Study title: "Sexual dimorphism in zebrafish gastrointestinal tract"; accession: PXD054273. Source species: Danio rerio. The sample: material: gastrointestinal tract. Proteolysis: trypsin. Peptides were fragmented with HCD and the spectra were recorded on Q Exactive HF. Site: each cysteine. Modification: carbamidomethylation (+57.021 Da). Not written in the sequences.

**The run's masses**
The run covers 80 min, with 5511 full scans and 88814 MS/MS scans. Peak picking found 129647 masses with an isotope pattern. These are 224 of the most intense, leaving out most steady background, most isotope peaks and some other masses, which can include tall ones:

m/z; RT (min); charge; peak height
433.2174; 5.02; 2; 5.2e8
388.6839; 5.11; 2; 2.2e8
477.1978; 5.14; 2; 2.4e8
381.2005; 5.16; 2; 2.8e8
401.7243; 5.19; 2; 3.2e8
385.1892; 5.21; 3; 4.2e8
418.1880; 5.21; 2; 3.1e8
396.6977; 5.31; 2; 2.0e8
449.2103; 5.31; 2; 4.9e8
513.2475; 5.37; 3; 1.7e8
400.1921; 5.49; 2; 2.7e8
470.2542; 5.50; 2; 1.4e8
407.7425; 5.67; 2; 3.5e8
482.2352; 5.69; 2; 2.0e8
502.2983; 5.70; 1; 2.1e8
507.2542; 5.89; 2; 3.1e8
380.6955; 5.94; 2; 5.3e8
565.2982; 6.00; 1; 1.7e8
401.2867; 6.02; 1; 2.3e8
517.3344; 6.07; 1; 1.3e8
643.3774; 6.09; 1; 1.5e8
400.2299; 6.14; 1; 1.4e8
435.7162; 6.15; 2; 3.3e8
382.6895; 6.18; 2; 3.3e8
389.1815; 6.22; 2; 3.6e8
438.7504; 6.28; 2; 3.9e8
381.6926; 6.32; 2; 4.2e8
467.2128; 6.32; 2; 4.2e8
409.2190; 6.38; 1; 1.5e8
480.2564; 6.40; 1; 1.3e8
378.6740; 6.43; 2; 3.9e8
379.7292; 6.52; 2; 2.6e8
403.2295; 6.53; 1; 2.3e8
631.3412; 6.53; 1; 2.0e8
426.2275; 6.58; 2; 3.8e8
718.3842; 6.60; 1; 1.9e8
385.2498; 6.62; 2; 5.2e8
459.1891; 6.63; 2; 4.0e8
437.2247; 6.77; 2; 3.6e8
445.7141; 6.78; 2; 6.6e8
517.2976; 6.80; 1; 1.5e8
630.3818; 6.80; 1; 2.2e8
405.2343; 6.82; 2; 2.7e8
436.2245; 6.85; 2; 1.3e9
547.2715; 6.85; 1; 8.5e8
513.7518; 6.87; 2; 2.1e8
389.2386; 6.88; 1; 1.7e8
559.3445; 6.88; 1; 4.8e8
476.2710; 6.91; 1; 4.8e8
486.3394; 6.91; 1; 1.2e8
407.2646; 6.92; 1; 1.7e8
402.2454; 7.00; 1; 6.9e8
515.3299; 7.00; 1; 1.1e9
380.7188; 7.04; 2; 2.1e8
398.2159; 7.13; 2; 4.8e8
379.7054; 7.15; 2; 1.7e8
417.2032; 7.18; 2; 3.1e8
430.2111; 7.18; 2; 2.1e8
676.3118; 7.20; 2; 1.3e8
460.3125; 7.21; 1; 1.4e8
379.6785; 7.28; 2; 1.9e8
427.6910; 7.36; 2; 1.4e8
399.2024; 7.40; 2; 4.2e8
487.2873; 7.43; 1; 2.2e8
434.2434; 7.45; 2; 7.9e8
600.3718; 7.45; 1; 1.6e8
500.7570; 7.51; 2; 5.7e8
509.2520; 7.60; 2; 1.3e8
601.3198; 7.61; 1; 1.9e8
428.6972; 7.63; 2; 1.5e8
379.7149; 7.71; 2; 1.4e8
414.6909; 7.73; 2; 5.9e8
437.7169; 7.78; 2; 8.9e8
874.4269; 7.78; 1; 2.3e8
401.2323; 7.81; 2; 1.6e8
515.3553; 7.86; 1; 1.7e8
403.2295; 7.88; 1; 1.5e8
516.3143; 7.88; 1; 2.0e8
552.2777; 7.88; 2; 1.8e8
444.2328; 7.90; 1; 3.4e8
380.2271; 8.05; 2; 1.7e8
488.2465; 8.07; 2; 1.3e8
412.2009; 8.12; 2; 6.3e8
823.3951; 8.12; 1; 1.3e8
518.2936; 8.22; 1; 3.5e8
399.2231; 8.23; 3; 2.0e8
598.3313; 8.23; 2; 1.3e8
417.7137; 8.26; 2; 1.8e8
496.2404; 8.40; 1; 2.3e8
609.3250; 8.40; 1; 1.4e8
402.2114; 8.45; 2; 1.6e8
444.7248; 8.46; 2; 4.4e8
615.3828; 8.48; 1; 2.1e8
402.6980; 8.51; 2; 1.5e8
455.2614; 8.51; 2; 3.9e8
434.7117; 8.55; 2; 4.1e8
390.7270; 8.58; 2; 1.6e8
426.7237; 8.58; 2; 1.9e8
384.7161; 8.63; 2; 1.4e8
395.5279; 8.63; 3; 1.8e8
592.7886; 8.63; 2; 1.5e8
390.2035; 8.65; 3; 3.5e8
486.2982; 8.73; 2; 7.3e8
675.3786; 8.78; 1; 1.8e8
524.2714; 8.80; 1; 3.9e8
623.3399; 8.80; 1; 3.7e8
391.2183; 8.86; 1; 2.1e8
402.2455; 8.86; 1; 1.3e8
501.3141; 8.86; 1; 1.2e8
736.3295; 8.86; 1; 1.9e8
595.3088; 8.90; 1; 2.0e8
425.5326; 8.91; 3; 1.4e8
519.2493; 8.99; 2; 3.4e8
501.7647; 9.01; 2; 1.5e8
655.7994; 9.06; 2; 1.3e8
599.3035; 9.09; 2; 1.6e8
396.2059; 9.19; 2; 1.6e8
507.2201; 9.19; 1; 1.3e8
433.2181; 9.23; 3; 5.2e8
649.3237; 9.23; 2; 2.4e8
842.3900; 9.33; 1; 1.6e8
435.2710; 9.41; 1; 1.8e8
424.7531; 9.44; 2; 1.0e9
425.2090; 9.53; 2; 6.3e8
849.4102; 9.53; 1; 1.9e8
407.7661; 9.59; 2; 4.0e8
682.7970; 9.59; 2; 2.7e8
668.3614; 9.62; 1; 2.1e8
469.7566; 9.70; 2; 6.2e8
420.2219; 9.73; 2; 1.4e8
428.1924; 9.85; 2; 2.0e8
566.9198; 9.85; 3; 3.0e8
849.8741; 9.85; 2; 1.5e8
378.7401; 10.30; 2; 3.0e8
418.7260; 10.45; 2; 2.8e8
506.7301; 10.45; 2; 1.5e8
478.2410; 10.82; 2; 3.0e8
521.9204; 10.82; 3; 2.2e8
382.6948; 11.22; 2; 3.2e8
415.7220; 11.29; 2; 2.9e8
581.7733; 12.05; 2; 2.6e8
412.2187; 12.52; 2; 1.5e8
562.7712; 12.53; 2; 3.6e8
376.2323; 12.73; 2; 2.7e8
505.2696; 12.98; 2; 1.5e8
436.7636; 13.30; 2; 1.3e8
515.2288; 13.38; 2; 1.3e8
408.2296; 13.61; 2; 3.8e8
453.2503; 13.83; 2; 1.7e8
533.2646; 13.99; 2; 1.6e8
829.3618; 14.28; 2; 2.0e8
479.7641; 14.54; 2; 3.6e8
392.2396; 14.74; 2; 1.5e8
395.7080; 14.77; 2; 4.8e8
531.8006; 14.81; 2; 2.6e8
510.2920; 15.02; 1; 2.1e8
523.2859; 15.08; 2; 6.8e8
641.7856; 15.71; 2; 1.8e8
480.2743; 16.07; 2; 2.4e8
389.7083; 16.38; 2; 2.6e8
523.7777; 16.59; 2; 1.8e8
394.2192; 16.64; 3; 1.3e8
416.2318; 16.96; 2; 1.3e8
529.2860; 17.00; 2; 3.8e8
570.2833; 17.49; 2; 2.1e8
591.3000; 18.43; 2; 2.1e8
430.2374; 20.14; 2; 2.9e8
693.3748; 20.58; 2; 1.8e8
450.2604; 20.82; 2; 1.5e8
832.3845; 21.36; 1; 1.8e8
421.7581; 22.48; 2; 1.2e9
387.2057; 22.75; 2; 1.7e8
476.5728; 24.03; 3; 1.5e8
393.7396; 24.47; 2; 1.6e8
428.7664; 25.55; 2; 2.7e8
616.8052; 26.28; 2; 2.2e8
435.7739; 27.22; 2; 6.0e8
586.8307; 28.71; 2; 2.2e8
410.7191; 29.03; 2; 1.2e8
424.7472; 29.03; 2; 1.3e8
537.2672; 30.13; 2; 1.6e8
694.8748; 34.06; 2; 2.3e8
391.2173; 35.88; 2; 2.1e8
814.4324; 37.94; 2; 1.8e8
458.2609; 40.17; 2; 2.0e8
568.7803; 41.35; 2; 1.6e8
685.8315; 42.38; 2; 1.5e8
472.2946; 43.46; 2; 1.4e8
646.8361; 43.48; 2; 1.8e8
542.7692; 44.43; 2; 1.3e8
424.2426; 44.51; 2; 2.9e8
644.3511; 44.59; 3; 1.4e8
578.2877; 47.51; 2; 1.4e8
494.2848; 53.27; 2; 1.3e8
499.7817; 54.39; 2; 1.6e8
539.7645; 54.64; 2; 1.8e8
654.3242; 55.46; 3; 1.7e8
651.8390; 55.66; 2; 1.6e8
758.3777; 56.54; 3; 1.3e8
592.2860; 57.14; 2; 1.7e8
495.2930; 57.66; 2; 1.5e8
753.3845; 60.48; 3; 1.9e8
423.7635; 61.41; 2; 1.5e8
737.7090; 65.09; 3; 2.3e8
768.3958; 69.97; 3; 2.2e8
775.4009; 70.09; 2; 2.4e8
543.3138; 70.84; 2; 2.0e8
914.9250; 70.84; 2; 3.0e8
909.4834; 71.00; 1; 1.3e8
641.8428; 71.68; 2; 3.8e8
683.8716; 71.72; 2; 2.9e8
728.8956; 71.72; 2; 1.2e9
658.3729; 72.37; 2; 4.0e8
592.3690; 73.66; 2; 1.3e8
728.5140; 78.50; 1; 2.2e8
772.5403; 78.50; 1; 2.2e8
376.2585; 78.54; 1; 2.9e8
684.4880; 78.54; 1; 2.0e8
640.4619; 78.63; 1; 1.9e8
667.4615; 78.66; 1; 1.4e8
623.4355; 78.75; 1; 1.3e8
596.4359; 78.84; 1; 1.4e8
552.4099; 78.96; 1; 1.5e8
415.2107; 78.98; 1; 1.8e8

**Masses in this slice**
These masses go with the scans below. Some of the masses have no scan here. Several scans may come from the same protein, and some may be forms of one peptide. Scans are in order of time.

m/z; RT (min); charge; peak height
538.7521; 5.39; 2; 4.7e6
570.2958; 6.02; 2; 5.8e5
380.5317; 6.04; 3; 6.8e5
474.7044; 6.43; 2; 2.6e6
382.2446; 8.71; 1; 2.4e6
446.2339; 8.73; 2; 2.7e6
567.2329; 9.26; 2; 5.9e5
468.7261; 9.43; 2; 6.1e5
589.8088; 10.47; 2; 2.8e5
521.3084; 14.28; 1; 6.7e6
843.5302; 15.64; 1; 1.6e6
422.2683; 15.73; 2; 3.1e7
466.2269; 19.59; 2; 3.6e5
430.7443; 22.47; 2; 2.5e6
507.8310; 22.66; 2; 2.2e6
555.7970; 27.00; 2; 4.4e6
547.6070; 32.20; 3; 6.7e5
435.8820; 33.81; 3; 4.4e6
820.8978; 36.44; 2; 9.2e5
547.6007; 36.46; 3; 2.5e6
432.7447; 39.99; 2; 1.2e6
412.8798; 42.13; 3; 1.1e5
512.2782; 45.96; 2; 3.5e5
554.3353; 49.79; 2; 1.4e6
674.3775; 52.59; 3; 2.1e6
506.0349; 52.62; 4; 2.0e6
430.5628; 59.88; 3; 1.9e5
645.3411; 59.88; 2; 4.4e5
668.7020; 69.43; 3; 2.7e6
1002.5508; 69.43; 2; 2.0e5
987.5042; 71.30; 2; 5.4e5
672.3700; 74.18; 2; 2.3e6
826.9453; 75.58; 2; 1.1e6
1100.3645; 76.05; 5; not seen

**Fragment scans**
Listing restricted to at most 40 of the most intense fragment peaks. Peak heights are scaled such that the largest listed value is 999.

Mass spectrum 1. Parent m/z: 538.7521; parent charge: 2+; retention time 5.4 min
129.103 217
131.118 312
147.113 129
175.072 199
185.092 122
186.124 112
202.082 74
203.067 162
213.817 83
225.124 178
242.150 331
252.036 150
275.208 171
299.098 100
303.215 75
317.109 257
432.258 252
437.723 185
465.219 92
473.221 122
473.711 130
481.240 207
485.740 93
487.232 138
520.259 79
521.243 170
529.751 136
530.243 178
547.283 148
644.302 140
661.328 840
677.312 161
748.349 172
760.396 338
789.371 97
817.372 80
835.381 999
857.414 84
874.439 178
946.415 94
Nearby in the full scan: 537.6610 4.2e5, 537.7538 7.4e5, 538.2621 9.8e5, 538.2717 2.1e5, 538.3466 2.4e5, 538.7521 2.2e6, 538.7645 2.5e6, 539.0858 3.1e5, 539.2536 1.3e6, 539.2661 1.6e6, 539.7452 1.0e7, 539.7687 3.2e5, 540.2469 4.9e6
Sequence: DSNVNDERK (99%)
Source protein: Phosphoacetylglucosamine mutase (pgm3, Q5XFY0)
Peak annotations: {"y1-H2O": 129.103, "y1": 147.113, "a2": 175.072, "internal-SN": 202.082, "b2": 203.067, "b3-H2O": 299.098, "y2": 303.215, "b3": 317.109, "y3": 432.258, "y7^2+": 437.723, "y8^2+": 481.240, "precursor-H2O^2+": 529.751, "precursor-NH3^2+": 530.243, "y4": 547.283, "y5-NH3": 644.302, "y5": 661.328, "y6": 760.396, "y7-NH3": 857.414, "y7": 874.439}

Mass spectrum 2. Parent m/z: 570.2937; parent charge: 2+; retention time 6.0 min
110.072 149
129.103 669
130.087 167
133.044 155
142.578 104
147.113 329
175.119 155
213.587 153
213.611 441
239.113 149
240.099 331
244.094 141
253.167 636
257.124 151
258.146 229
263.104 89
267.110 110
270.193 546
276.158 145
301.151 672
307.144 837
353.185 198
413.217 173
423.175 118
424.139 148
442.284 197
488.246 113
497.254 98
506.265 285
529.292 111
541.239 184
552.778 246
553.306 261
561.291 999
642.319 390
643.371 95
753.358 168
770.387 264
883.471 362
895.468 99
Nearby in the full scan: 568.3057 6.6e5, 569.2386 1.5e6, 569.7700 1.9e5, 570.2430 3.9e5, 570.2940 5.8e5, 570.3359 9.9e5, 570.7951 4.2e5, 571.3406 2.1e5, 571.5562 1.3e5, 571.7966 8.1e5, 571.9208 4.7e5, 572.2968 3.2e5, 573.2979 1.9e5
Sequence: QQLQTQHEK (99%)
Source protein: Zinc finger, C3HC-type containing 1 (zc3hc1, Q08BA2)
Peak annotations: {"H immonium": 110.072, "y1-H2O": 129.103, "y1-NH3": 130.087, "y1": 147.113, "b2-H2O": 239.113, "b2-NH3": 240.099, "b2": 257.124, "y2-H2O": 258.146, "internal-HE": 267.110, "y2": 276.158, "b3-NH3": 353.185, "y3": 413.217, "y8-H2O^2+": 497.254, "y8^2+": 506.265, "precursor-H2O^2+": 561.291, "y5": 642.319, "y6-NH3": 753.358, "y6": 770.387, "y7": 883.471}

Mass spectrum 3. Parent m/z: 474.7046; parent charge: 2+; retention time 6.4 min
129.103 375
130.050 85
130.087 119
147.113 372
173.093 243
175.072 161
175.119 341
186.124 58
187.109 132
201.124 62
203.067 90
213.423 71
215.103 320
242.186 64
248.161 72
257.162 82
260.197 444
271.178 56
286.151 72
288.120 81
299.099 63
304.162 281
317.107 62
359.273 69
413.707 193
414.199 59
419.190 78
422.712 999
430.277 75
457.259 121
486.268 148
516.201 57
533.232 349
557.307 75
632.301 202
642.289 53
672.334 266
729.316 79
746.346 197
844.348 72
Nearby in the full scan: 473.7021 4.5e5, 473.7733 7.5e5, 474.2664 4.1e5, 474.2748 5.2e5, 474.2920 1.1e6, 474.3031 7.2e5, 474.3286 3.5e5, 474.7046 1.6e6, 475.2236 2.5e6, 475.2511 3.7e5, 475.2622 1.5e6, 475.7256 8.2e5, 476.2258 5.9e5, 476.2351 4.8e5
Against scan 1, this peptide measures about 128.10 Da lighter. The peaks in common include scan 1's b2 and b3. Moved by the same mass: that scan's y2 to 175.119 (y1 here), y3 to 304.162 (y2 here), y4 to 419.190 (y3 here), y5 to 533.232 (y4 here), y6 to 632.301 (y5 here).
Sequence: DSNVNDER (99%)
Source protein: Phosphoacetylglucosamine mutase (pgm3, Q5XFY0)
Peak annotations: {"a2": 175.072, "y1": 175.119, "b2": 203.067, "y2-H2O": 286.151, "b3-H2O": 299.099, "y2": 304.162, "b3": 317.107, "y3": 419.190, "y4-NH3": 516.201, "y4": 533.232, "y5": 632.301, "y6-NH3": 729.316, "y6": 746.346}

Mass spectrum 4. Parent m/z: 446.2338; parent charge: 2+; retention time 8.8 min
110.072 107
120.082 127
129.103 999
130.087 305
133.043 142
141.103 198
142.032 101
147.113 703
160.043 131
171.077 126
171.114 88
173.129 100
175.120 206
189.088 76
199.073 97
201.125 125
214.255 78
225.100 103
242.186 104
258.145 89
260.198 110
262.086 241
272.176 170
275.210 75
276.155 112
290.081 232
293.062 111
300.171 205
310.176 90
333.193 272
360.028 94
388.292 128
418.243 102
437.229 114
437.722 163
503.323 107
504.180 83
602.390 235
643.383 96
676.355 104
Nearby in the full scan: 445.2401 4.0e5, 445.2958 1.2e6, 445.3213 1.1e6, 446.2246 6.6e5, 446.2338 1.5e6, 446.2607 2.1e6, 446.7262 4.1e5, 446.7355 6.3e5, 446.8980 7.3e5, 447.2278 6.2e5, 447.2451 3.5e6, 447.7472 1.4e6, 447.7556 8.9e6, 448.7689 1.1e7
Sequence: CEVDLKK (90%)
Source protein: Annexin (anxa2a, Q804G9)
Peak annotations: {"y1-H2O": 129.103, "y1-NH3": 130.087, "a1": 133.043, "y1": 147.113, "a2": 262.086, "y2": 275.210, "b2": 290.081, "y3": 388.292, "precursor-H2O^2+": 437.229, "precursor-NH3^2+": 437.722, "y4": 503.323, "b4": 504.180, "y5": 602.390}

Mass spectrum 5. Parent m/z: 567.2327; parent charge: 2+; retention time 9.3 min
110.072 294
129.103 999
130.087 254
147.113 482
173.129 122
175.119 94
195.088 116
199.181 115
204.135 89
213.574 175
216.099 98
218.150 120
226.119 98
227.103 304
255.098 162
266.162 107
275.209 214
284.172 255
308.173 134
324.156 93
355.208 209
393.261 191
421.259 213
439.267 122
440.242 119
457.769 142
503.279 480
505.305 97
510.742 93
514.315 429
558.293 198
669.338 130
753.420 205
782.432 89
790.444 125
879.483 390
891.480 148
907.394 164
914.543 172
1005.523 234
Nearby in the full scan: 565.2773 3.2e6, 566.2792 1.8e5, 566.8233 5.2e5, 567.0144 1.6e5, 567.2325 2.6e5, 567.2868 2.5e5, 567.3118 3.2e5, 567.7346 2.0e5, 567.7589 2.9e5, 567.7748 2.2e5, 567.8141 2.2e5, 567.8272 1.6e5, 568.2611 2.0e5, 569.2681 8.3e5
Sequence: not identified

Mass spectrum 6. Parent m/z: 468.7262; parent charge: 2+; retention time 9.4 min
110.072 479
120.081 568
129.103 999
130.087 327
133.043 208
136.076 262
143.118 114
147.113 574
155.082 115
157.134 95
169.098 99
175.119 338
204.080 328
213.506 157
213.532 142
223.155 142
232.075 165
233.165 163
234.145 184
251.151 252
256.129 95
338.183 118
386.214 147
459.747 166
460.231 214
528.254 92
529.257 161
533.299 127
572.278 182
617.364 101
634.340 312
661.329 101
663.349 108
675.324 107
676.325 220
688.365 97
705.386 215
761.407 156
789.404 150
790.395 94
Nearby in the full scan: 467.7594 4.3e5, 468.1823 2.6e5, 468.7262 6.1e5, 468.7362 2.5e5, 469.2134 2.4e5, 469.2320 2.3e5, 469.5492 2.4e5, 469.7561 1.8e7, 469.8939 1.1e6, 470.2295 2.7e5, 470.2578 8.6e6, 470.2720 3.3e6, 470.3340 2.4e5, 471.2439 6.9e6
Sequence: CAATALN(deam)SK (95%)
Source protein: T-complex protein 1 subunit eta (cct7, Q8JHG7)
Peak annotations: {"y1-H2O": 129.103, "y1-NH3": 130.087, "a1": 133.043, "y1": 147.113, "a2": 204.080, "b2": 232.075, "y2": 234.145, "y5": 533.299, "y6": 634.340, "y7": 705.386}

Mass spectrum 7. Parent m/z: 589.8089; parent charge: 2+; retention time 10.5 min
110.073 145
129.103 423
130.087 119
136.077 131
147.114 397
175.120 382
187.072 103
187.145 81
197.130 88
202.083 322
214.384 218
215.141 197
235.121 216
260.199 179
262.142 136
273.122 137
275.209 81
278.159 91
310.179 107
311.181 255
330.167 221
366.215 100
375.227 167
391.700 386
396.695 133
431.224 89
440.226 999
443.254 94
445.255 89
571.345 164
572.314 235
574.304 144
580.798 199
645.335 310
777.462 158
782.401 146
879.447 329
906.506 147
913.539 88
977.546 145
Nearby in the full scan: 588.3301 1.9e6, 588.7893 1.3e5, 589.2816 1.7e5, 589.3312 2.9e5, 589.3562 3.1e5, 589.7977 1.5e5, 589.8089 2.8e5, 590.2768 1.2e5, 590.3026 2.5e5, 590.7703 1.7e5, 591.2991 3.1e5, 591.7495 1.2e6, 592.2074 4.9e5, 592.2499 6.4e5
Sequence: SNAEIM(ox)EIKK (99%)
Source protein: Annexin (anxa2a, Q804G9)
Peak annotations: {"y1-H2O": 129.103, "y1-NH3": 130.087, "y1": 147.114, "b2": 202.083, "b3": 273.122, "y2": 275.209, "precursor-H2O^2+": 580.798, "y6": 777.462, "y7": 906.506, "y8-CH4SO": 913.539, "y8": 977.546}

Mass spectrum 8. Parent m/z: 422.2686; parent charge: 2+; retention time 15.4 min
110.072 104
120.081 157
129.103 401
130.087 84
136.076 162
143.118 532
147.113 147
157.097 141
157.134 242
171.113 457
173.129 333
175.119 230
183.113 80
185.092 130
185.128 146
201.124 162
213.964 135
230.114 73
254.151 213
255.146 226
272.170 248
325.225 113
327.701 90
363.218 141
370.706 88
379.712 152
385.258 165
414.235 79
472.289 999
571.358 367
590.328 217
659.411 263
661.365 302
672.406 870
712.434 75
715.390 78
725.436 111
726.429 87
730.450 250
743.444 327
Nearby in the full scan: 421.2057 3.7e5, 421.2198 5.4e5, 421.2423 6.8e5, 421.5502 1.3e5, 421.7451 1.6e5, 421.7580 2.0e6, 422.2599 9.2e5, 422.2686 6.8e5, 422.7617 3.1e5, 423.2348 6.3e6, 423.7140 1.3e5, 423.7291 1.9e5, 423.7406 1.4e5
Sequence: IATQLAVK (90%)
Source protein: T-complex protein 1 subunit eta (cct7, Q8JHG7)
Peak annotations: {"y1-H2O": 129.103, "y1-NH3": 130.087, "y1": 147.113, "a2": 157.134, "b2": 185.128, "b4": 414.235, "y6": 659.411, "y7-H2O": 712.434, "y7": 730.450}

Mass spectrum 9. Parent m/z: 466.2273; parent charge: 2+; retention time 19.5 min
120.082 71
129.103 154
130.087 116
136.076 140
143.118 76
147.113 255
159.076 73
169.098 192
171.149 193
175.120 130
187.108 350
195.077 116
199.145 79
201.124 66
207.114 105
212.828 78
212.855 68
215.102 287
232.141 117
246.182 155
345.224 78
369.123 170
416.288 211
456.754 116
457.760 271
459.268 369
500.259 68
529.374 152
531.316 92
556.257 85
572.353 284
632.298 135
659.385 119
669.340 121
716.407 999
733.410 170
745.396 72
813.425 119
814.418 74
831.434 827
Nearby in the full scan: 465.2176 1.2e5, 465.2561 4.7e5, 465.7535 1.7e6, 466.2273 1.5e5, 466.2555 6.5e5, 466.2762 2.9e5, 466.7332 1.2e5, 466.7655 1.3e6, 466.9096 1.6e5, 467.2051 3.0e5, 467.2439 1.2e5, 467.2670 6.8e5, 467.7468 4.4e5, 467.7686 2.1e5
Sequence: DAIDDINR (70%)
Source protein: a variant or close relative of Phospholipid-transporting ATPase (atp8b5b, A0A0G2LAJ5), if the peptide is right
Peak annotations: {"a2": 159.076, "y1": 175.120, "y5": 632.298, "y6": 745.396}

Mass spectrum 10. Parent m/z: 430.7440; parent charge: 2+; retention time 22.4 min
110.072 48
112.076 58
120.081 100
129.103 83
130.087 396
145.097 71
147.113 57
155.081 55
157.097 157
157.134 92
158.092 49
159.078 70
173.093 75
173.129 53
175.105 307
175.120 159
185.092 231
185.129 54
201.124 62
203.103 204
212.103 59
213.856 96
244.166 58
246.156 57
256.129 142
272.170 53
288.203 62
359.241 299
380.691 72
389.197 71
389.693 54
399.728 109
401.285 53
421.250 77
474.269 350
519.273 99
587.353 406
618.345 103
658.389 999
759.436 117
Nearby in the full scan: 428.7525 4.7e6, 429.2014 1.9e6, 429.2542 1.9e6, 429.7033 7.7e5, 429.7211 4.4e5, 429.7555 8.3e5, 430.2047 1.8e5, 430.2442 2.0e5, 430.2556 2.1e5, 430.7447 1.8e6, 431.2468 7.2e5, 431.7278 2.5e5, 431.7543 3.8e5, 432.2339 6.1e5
Sequence: TTALDLAR (99%)
Source protein: Dehydrogenase/reductase SDR family member 13a.3 (dhrs13a.3, A0A8M1N3D5)
Peak annotations: {"internal-TA-CO": 145.097, "internal-TA-H2O": 155.081, "internal-AL-CO": 157.134, "y1-NH3": 158.092, "internal-TA": 173.093, "a2": 175.105, "y1": 175.120, "b2-H2O": 185.092, "internal-AL": 185.129, "b2": 203.103, "y2": 246.156, "b3-H2O": 256.129, "y3": 359.241, "y4": 474.269, "y5": 587.353, "y6": 658.389, "y7": 759.436}

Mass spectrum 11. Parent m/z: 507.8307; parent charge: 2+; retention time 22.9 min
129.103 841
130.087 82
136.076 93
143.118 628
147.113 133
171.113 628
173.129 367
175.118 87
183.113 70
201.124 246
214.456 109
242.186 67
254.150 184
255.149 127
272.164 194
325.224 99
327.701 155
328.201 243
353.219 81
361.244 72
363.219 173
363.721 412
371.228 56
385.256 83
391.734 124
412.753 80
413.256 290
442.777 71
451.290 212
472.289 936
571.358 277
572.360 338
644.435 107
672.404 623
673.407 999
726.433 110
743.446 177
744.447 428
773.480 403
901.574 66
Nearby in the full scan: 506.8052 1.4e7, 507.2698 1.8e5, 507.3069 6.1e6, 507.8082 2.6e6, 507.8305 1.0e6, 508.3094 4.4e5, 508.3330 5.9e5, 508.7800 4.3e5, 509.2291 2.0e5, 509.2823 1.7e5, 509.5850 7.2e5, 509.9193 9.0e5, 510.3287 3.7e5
Sequence: IKEIAVTIK (90%)
Source protein: T-complex protein 1 subunit eta (cct7, Q8JHG7)
Peak annotations: {"y1-H2O": 129.103, "y1-NH3": 130.087, "y1": 147.113, "b2": 242.186, "b3-H2O": 353.219, "y3": 361.244, "b3": 371.228, "y8-NH3^2+": 442.777, "y8^2+": 451.290, "y6": 644.435, "y7": 773.480, "y8": 901.574}

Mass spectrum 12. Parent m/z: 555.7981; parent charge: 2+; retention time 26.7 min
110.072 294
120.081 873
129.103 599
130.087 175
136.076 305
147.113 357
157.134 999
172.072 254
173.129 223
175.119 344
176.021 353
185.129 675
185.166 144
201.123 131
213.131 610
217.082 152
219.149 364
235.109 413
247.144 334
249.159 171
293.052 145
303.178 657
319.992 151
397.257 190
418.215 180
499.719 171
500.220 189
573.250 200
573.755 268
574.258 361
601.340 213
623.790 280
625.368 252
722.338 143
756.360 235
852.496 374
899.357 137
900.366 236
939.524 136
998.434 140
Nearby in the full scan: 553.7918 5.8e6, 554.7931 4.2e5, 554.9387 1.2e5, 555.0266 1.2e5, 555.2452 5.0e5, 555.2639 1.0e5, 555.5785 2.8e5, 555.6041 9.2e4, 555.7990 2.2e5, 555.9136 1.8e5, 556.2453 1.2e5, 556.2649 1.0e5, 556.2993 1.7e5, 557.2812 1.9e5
Sequence: NGSGGILDHIK (99%)
Source protein: Uncharacterized protein LOC100149772 (si:dkey-58f10.13, A0A8M1QVE1)
Peak annotations: {"H immonium": 110.072, "y1-H2O": 129.103, "y1-NH3": 130.087, "y1": 147.113, "b2": 172.072, "y3": 397.257, "y5": 625.368, "y8": 852.496, "y9": 939.524}

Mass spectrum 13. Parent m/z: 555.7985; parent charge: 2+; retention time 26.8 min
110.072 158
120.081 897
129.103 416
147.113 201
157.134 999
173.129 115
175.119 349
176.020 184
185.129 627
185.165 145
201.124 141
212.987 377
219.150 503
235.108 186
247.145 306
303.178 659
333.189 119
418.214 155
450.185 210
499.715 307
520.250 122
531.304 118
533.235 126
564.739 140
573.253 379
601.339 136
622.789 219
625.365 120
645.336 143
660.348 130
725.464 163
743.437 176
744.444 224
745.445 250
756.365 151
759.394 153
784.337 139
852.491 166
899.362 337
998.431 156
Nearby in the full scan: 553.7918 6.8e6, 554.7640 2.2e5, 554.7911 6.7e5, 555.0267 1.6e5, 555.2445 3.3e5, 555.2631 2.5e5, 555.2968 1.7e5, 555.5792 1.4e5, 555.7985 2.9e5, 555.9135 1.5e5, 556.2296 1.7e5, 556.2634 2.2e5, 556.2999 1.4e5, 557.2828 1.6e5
The same precursor as scan 12 and at about the same time. The peaks in common include scan 12's y1, y5 and y8.
Sequence: NGSGGILDHIK (70%)
Source protein: Uncharacterized protein LOC100149772 (si:dkey-58f10.13, A0A8M1QVE1), if the peptide is right
Peak annotations: {"H immonium": 110.072, "y1-H2O": 129.103, "y1": 147.113, "y5": 625.365, "y8": 852.491}

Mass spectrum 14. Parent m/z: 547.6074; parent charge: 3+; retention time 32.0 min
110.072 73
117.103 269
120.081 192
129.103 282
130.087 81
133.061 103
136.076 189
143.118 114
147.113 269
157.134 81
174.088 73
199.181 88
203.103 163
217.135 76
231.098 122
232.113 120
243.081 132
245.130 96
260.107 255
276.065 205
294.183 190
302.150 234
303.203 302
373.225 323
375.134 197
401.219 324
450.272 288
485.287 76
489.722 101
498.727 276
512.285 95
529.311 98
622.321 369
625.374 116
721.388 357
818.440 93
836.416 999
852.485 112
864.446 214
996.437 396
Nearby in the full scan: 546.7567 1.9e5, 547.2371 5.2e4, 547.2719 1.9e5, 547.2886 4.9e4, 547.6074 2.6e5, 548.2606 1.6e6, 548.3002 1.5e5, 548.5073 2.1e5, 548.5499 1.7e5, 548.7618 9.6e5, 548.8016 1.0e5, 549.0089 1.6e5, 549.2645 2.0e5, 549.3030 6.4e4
Sequence: NSEAQNGSGGILDHIK picked at isotope +1 (85%)
Source protein: Uncharacterized protein LOC100149772 (si:dkey-58f10.13, A0A8M1QVE1)
Peak annotations: {"H immonium": 110.072, "y1-H2O": 129.103, "y1-NH3": 130.087, "y1": 147.113, "a2": 174.088, "y4": 512.285, "y5": 625.374, "y8": 852.485}

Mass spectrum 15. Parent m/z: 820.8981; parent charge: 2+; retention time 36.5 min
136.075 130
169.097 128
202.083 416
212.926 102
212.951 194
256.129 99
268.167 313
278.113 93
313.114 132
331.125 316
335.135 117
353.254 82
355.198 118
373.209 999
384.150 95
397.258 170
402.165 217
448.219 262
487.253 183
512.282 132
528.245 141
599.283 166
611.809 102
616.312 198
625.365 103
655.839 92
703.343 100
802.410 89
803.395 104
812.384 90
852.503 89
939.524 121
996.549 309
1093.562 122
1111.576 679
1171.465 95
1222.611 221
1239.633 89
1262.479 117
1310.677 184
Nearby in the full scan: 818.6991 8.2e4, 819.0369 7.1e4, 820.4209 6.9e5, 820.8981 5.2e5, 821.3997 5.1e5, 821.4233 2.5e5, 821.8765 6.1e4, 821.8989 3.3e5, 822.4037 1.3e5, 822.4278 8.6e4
Compared with scan 12, the neutral mass is about 530.20 Da heavier. Recurring here: scan 12's y3, y5, y8 and y9.
Sequence: NSEAQN(deam)GSGGILDHIK (99%)
Source protein: Uncharacterized protein LOC100149772 (si:dkey-58f10.13, A0A8M1QVE1)
Peak annotations: {"b2": 202.083, "b3-H2O": 313.114, "b3": 331.125, "b4-H2O": 384.150, "y3": 397.258, "b4": 402.165, "y4": 512.282, "y12-NH3^2+": 611.809, "y5": 625.365, "y13^2+": 655.839, "precursor-NH3^2+": 812.384, "y8": 852.503, "y9": 939.524, "y10": 996.549, "y11-H2O": 1093.562, "y11": 1111.576, "y12-NH3": 1222.611, "y12": 1239.633, "y13": 1310.677}

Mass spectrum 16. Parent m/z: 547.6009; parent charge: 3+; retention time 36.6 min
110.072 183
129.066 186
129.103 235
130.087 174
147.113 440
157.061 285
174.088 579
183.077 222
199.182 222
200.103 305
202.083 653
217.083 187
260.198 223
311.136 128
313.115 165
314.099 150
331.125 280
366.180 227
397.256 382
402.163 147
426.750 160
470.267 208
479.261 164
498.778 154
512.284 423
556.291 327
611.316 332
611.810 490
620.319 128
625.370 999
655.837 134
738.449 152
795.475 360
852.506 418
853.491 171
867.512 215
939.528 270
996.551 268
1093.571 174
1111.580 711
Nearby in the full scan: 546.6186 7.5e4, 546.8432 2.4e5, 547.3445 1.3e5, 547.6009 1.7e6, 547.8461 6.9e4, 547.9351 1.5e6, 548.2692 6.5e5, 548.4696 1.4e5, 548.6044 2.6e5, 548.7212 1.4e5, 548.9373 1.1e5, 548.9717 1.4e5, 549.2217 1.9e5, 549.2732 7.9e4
The same neutral mass as scan 15, at another charge and at about the same time. Shared peaks include scan 15's b4, y3, y4, y5, y9, y10, y11 and y13^2+.
Sequence: NSEAQN(deam)GSGGILDHIK (99%)
Source protein: Uncharacterized protein LOC100149772 (si:dkey-58f10.13, A0A8M1QVE1)
Peak annotations: {"H immonium": 110.072, "y1-H2O": 129.103, "y1-NH3": 130.087, "y1": 147.113, "a2": 174.088, "internal-AQ": 200.103, "b2": 202.083, "internal-SE": 217.083, "y2": 260.198, "b3-H2O": 313.115, "b3-NH3": 314.099, "b3": 331.125, "internal-LDH": 366.180, "y3": 397.256, "b4": 402.163, "y8^2+": 426.750, "y9^2+": 470.267, "internal-ILDH": 479.261, "y10^2+": 498.778, "y4": 512.284, "y11^2+": 556.291, "y12-H2O^2+": 611.316, "y12-NH3^2+": 611.810, "y12^2+": 620.319, "y5": 625.370, "y13^2+": 655.837, "y6": 738.449, "y7": 795.475, "y9": 939.528, "y10": 996.551, "y11-H2O": 1093.571, "y11": 1111.580}

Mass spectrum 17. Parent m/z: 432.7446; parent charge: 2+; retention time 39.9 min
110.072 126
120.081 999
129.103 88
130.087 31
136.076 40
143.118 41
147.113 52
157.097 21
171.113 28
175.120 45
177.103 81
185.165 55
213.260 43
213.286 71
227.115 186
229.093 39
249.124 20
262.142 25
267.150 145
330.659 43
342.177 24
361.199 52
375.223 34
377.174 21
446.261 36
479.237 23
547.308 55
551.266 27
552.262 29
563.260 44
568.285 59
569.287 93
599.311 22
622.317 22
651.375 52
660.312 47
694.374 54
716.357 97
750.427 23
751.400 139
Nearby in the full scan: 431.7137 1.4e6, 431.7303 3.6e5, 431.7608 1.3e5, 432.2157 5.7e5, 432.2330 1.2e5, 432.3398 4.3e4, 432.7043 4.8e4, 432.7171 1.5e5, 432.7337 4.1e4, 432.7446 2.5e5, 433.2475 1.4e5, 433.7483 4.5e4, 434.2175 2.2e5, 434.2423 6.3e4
Sequence: LGFTALDK (99%)
Source protein: Metalloreductase STEAP4 (steap4, F1Q9R5)
Peak annotations: {"F immonium": 120.081, "y1-H2O": 129.103, "y1-NH3": 130.087, "a2": 143.118, "y1": 147.113, "b2": 171.113, "internal-FT": 249.124, "y2": 262.142, "y3": 375.223, "y4": 446.261, "y5": 547.308, "y6": 694.374, "y7": 751.400}

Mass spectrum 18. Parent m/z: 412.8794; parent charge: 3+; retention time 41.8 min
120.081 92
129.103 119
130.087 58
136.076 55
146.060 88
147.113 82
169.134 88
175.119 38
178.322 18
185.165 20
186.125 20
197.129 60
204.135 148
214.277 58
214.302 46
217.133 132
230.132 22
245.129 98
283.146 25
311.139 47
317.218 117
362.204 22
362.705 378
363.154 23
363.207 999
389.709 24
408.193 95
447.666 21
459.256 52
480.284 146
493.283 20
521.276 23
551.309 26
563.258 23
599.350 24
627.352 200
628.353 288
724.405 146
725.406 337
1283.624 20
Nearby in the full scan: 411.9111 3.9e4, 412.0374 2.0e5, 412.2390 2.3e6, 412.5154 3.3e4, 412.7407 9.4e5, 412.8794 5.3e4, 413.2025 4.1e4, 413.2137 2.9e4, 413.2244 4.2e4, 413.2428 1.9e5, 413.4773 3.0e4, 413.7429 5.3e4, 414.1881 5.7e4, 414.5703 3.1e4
Sequence: unknown

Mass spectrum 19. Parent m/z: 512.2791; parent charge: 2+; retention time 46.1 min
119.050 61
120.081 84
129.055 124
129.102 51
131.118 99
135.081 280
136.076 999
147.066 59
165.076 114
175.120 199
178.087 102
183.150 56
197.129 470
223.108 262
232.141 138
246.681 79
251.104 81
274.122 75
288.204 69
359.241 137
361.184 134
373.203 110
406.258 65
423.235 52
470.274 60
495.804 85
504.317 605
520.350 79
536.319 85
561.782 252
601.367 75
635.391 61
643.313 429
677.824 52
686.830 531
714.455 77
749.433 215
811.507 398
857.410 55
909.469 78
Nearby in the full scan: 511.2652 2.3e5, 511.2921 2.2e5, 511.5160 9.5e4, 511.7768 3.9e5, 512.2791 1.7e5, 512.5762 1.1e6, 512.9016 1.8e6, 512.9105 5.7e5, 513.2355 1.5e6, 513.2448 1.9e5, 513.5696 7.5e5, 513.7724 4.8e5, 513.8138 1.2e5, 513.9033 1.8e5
Sequence: LCNVLFTR picked at isotope +1 (90%)
Source protein: Dehydrogenase/reductase SDR family member 13a.3 (dhrs13a.3, A0A8M1N3D5)
Peak annotations: {"F immonium": 120.081, "y1": 175.120, "b2": 274.122, "y3": 423.235, "y4": 536.319, "y5": 635.391, "y6": 749.433, "y7": 909.469}

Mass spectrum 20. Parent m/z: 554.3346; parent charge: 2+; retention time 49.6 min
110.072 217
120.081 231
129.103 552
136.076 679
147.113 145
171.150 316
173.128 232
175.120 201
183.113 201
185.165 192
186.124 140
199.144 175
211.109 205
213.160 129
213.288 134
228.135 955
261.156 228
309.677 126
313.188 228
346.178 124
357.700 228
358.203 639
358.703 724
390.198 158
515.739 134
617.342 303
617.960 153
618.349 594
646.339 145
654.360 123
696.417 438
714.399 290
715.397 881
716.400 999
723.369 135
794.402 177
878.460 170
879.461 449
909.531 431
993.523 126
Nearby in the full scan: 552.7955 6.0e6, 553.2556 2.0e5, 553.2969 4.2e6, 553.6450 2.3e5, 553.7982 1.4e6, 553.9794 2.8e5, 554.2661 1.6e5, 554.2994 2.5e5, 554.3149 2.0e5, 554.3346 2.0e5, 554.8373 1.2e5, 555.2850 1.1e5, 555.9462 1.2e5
Sequence: VVNVSALLHR (90%)
Source protein: Dehydrogenase/reductase SDR family member 13a.3 (dhrs13a.3, A0A8M1N3D5)
Peak annotations: {"H immonium": 110.072, "a2": 171.150, "y1": 175.120, "b2": 199.144, "b3": 313.188, "y6": 696.417, "y8": 909.531}

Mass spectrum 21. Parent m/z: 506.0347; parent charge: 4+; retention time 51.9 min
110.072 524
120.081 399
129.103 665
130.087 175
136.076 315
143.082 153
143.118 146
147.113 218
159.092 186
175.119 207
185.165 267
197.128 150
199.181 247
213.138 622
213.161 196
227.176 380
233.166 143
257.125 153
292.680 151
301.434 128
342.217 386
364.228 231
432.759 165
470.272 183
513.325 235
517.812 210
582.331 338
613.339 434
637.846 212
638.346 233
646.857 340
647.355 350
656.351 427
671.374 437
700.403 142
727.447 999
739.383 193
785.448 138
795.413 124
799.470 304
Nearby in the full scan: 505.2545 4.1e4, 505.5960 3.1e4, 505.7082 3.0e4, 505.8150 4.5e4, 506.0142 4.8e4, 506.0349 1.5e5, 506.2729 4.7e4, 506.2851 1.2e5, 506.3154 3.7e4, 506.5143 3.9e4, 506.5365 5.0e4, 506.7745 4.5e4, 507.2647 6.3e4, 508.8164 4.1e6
Sequence: QLKPYVEEGLHPQTIIR (90%)
Source protein: T-complex protein 1 subunit eta (cct7, Q8JHG7)
Peak annotations: {"H immonium": 110.072, "Y immonium": 136.076, "y1": 175.119, "y6^2+": 364.228, "y7^2+": 432.759, "y9^2+": 517.812, "y10^2+": 582.331, "b5-NH3": 613.339, "y11-H2O^2+": 637.846, "y11-NH3^2+": 638.346, "y11^2+": 646.857, "y11^2+ 13C": 647.355, "y6": 727.447}

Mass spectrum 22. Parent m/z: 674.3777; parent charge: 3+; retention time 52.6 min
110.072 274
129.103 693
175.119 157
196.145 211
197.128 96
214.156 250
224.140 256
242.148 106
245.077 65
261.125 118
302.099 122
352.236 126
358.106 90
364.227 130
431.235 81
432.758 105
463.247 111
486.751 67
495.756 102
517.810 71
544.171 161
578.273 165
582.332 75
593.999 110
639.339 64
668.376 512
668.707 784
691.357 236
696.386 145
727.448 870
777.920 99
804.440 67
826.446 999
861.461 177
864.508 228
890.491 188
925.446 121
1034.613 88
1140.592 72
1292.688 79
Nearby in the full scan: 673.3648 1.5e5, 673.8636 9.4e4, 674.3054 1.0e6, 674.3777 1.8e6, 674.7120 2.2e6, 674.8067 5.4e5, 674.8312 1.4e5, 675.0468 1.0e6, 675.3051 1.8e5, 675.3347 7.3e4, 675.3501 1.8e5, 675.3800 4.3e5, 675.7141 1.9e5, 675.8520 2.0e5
Same neutral mass as scan 21, in a different charge state. Shared peaks include scan 21's y1, y6, y6^2+, y7^2+, y9^2+ and y10^2+.
Sequence: QLKPYVEEGLHPQTIIR (99%)
Source protein: T-complex protein 1 subunit eta (cct7, Q8JHG7)
Peak annotations: {"H immonium": 110.072, "y1": 175.119, "a2": 214.156, "b2-H2O": 224.140, "b2": 242.148, "internal-PY": 261.125, "b3-H2O": 352.236, "y6^2+": 364.227, "y7^2+": 432.758, "y9^2+": 517.810, "y10^2+": 582.332, "y15^3+": 593.999, "precursor-H2O^3+": 668.376, "precursor-NH3^3+": 668.707, "y12^2+": 696.386, "y6": 727.448, "y13^2+": 777.920, "y14^2+": 826.446, "y7": 864.508, "y15^2+": 890.491, "y9": 1034.613, "b10-NH3": 1140.592, "y11": 1292.688}

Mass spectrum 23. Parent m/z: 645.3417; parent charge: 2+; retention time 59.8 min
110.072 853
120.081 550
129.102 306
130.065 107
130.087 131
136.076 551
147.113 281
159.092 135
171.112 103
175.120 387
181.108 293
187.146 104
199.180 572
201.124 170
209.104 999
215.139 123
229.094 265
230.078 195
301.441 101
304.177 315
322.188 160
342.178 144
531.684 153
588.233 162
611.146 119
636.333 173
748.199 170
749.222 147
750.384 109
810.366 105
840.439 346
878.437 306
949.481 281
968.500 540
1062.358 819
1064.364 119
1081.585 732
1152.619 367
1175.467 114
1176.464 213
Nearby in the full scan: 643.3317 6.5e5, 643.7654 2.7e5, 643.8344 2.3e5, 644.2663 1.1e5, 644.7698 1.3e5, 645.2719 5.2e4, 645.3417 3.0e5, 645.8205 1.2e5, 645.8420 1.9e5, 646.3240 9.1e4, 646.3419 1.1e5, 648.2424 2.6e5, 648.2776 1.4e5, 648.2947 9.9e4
Sequence: HALQGFFNSLR (99%)
Source protein: Dehydrogenase/reductase (SDR family) member 7 (dhrs7, Q0P3U1)
Peak annotations: {"H immonium": 110.072, "F immonium": 120.081, "y1": 175.120, "a2": 181.108, "internal-SL": 201.124, "b2": 209.104, "b3-H2O": 304.177, "b3": 322.188, "precursor-H2O^2+": 636.333, "y7": 840.439, "y8": 968.500, "y9": 1081.585, "y10": 1152.619}
Probable co-eluting peptide: NNLAGAEELFGR [z=2] - b2 229.094, b3 342.178, y6 750.384, y8 878.437, y9 949.481

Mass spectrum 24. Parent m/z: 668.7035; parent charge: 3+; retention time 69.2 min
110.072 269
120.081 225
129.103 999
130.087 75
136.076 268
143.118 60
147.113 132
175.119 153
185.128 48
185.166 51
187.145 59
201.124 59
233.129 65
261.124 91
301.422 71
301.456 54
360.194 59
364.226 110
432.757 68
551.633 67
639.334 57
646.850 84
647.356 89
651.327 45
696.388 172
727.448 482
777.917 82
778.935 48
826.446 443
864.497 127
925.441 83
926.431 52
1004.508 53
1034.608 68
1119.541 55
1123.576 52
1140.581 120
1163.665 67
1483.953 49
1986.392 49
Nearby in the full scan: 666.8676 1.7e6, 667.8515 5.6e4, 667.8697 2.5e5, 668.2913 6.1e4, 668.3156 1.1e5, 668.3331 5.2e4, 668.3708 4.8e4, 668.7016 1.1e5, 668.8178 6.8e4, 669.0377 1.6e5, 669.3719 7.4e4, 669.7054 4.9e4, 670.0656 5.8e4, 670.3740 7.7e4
Compared with scan 21, the neutral mass is about 17.02 Da lighter. Recurring here: that scan's y1, y6, y6^2+, y7^2+ and y11^2+.
Sequence: (pyro)-QLKPYVEEGLHPQTIIR (99%)
Source protein: T-complex protein 1 subunit eta (cct7, Q8JHG7)
Peak annotations: {"H immonium": 110.072, "Y immonium": 136.076, "y1": 175.119, "internal-PY-CO": 233.129, "internal-PY": 261.124, "internal-PYV": 360.194, "y6^2+": 364.226, "y7^2+": 432.757, "b11^2+": 639.334, "y11^2+": 646.850, "y11^2+ 13C": 647.356, "y12^2+": 696.388, "y6": 727.448, "y13^2+": 777.917, "y14^2+": 826.446, "y7": 864.497, "y9": 1034.608, "b10-NH3": 1123.576, "b10": 1140.581, "y10": 1163.665}

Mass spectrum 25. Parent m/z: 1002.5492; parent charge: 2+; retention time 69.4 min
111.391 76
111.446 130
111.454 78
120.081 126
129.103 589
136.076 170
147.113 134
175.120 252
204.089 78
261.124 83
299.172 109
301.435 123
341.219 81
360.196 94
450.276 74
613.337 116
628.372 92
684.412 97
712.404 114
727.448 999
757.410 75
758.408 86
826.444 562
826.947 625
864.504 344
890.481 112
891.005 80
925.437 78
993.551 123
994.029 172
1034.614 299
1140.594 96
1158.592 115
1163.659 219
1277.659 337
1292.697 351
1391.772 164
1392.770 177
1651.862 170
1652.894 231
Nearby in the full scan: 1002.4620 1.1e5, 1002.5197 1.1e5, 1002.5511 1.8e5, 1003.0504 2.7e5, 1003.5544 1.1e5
The same neutral mass as scan 24, at another charge and at about the same time. Recurring here: that scan's b10, y1, y6, y7, y9, y10 and y14^2+.
Sequence: (pyro)-QLKPYVEEGLHPQTIIR (99%)
Source protein: T-complex protein 1 subunit eta (cct7, Q8JHG7)
Peak annotations: {"Y immonium": 136.076, "y1": 175.120, "internal-PY": 261.124, "b4": 450.276, "b5": 613.337, "a6": 684.412, "b6": 712.404, "y6": 727.448, "y14^2+": 826.444, "y14^2+ 13C": 826.947, "y7": 864.504, "y15^2+": 890.481, "precursor-H2O^2+": 993.551, "precursor-NH3^2+": 994.029, "y9": 1034.614, "b10": 1140.594, "y10": 1163.659, "b11": 1277.659, "y11": 1292.697, "y12": 1391.772, "y12 13C": 1392.770, "y14": 1651.862}

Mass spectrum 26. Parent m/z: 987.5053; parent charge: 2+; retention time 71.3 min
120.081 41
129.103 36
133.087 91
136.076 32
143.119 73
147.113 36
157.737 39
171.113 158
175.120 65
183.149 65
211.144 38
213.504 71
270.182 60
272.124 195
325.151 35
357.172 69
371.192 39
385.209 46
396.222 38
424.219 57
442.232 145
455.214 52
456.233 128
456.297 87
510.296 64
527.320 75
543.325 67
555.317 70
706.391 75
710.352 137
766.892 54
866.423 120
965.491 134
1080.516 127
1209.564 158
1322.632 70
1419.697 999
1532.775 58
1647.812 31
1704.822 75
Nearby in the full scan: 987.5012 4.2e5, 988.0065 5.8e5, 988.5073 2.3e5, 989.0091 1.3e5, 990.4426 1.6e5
Sequence: AVVGDLPIEDVCYSPALR (99%)
Source protein: Zgc:101129 (zgc:101129, Q6AXI9)
Peak annotations: {"Y immonium": 136.076, "a2": 143.119, "b2": 171.113, "y1": 175.120, "internal-LP-CO": 183.149, "internal-LP": 211.144, "b3": 270.182, "internal-VGD": 272.124, "internal-VVGD": 371.192, "internal-VGDL": 385.209, "b5-H2O": 424.219, "b5": 442.232, "internal-PIED": 455.214, "y4": 456.297, "a6": 527.320, "y5": 543.325, "b6": 555.317, "y6": 706.391, "y12^2+": 710.352, "y13^2+": 766.892, "y7": 866.423, "y8": 965.491, "y9": 1080.516, "y10": 1209.564, "y11": 1322.632, "y12": 1419.697, "y13": 1532.775, "y14": 1647.812, "y15": 1704.822}

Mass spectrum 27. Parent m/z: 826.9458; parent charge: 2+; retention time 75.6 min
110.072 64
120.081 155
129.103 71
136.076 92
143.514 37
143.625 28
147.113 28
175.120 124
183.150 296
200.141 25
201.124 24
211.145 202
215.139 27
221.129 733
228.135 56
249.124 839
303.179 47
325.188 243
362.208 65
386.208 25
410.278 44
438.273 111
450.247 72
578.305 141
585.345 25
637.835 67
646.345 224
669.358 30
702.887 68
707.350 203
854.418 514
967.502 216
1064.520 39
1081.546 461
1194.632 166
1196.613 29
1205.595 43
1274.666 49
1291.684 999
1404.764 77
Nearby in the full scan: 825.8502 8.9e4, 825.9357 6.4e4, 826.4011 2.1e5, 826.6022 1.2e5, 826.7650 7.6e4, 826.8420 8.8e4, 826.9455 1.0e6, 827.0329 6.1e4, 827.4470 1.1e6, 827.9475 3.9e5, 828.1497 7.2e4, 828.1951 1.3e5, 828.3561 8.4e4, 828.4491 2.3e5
Sequence: TFLPINLFEQFQR (50%); or TFLPLNLFEQFQR (50%)
Source protein: Phospholipid-transporting ATPase (atp8b5b, A0A0G2LAJ5)
Peak annotations, taking the likeliest candidate: {"F immonium": 120.081, "y1": 175.120, "internal-LP-CO": 183.150, "internal-IN-CO": 200.141, "internal-LP": 211.145, "a2": 221.129, "internal-IN": 228.135, "b2": 249.124, "y2": 303.179, "internal-PIN": 325.188, "b3": 362.208, "internal-LPIN": 438.273, "y3": 450.247, "y4": 578.305, "internal-PINLF": 585.345, "y10-NH3^2+": 637.835, "y10^2+": 646.345, "b6-NH3": 669.358, "y11^2+": 702.887, "y5": 707.350, "y6": 854.418, "y7": 967.502, "y8-NH3": 1064.520, "y8": 1081.546, "y9": 1194.632, "y10-NH3": 1274.666, "y10": 1291.684, "y11": 1404.764}

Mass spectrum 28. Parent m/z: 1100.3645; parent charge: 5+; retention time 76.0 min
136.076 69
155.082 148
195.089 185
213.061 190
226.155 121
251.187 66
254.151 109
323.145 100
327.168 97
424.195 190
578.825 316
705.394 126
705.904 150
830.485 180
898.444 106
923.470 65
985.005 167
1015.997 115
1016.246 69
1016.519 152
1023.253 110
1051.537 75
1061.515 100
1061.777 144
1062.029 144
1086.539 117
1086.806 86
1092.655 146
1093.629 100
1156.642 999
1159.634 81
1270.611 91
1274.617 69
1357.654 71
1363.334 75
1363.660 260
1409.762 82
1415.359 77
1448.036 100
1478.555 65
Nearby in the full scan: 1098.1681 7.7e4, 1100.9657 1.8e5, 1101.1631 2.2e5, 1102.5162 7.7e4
Sequence: no peptide assigned

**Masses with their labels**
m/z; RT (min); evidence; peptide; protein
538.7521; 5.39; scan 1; DSNVNDERK; pgm3
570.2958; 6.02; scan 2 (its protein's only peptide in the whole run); QQLQTQHEK; zc3hc1 (rests on one peptide)
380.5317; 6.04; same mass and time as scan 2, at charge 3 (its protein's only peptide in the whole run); QQLQTQHEK; zc3hc1 (rests on one peptide)
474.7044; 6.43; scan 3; DSNVNDER; pgm3
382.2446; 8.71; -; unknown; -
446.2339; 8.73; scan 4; CEVDLKK; anxa2a
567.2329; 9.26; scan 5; unknown; -
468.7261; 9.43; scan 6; CAATALN(deam)SK; cct7
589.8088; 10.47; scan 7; SNAEIM(ox)EIKK; anxa2a
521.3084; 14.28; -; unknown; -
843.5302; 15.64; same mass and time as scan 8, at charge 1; IATQLAVK; cct7
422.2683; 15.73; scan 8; IATQLAVK; cct7
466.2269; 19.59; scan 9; DAIDDINR (uncertain); a variant or close relative of atp8b5b, if the peptide is right
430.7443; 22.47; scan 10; TTALDLAR; dhrs13a.3
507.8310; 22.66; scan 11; IKEIAVTIK; cct7
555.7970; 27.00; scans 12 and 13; NGSGGILDHIK; si:dkey-58f10.13
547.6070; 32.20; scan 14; NSEAQNGSGGILDHIK picked at isotope +1; si:dkey-58f10.13
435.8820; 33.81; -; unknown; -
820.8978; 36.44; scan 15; NSEAQN(deam)GSGGILDHIK; si:dkey-58f10.13
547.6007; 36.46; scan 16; NSEAQN(deam)GSGGILDHIK; si:dkey-58f10.13
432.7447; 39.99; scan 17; LGFTALDK; steap4
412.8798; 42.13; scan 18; unknown; -
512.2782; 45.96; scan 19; LCNVLFTR picked at isotope +1; dhrs13a.3
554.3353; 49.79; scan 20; VVNVSALLHR; dhrs13a.3
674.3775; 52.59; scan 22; QLKPYVEEGLHPQTIIR; cct7
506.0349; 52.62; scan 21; QLKPYVEEGLHPQTIIR; cct7
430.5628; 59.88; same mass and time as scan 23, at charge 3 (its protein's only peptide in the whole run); HALQGFFNSLR; dhrs7 (rests on one peptide)
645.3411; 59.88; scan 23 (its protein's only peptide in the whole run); HALQGFFNSLR; dhrs7 (rests on one peptide)
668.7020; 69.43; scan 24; (pyro)-QLKPYVEEGLHPQTIIR; cct7
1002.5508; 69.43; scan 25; (pyro)-QLKPYVEEGLHPQTIIR; cct7
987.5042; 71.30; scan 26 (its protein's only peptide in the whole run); AVVGDLPIEDVCYSPALR; Zgc:101129 (Q6AXI9) (rests on one peptide)
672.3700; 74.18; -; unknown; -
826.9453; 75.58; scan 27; TFLPINLFEQFQR (I or L uncertain); atp8b5b
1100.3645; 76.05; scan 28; unknown; -

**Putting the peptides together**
- Scans 1 and 3: 2 peptides of Phosphoacetylglucosamine mutase (pgm3, Q5XFY0). These scans cover residues 394-402 of its 545 residues.
- Scans 4 and 7: 2 peptides of Annexin (anxa2a, Q804G9). These scans cover residues 134-143 and 294-300 of its 337 residues.
- Scans 6, 8, 11, 21, 22, 24 and 25: 4 peptides of T-complex protein 1 subunit eta (cct7, Q8JHG7). These scans cover residues 107-123, 127-134, 136-144 and 158-166 of its 547 residues.
- Scans 10, 19 and 20: 3 peptides of Dehydrogenase/reductase SDR family member 13a.3 (dhrs13a.3, A0A8M1N3D5). These scans cover residues 51-58, 165-174 and 207-214 of its 318 residues.
- Scans 12, 14, 15 and 16: 2 peptides of Uncharacterized protein LOC100149772 (si:dkey-58f10.13, A0A8M1QVE1). These scans cover residues 145-160 of its 215 residues. Scan 13 may belong here too.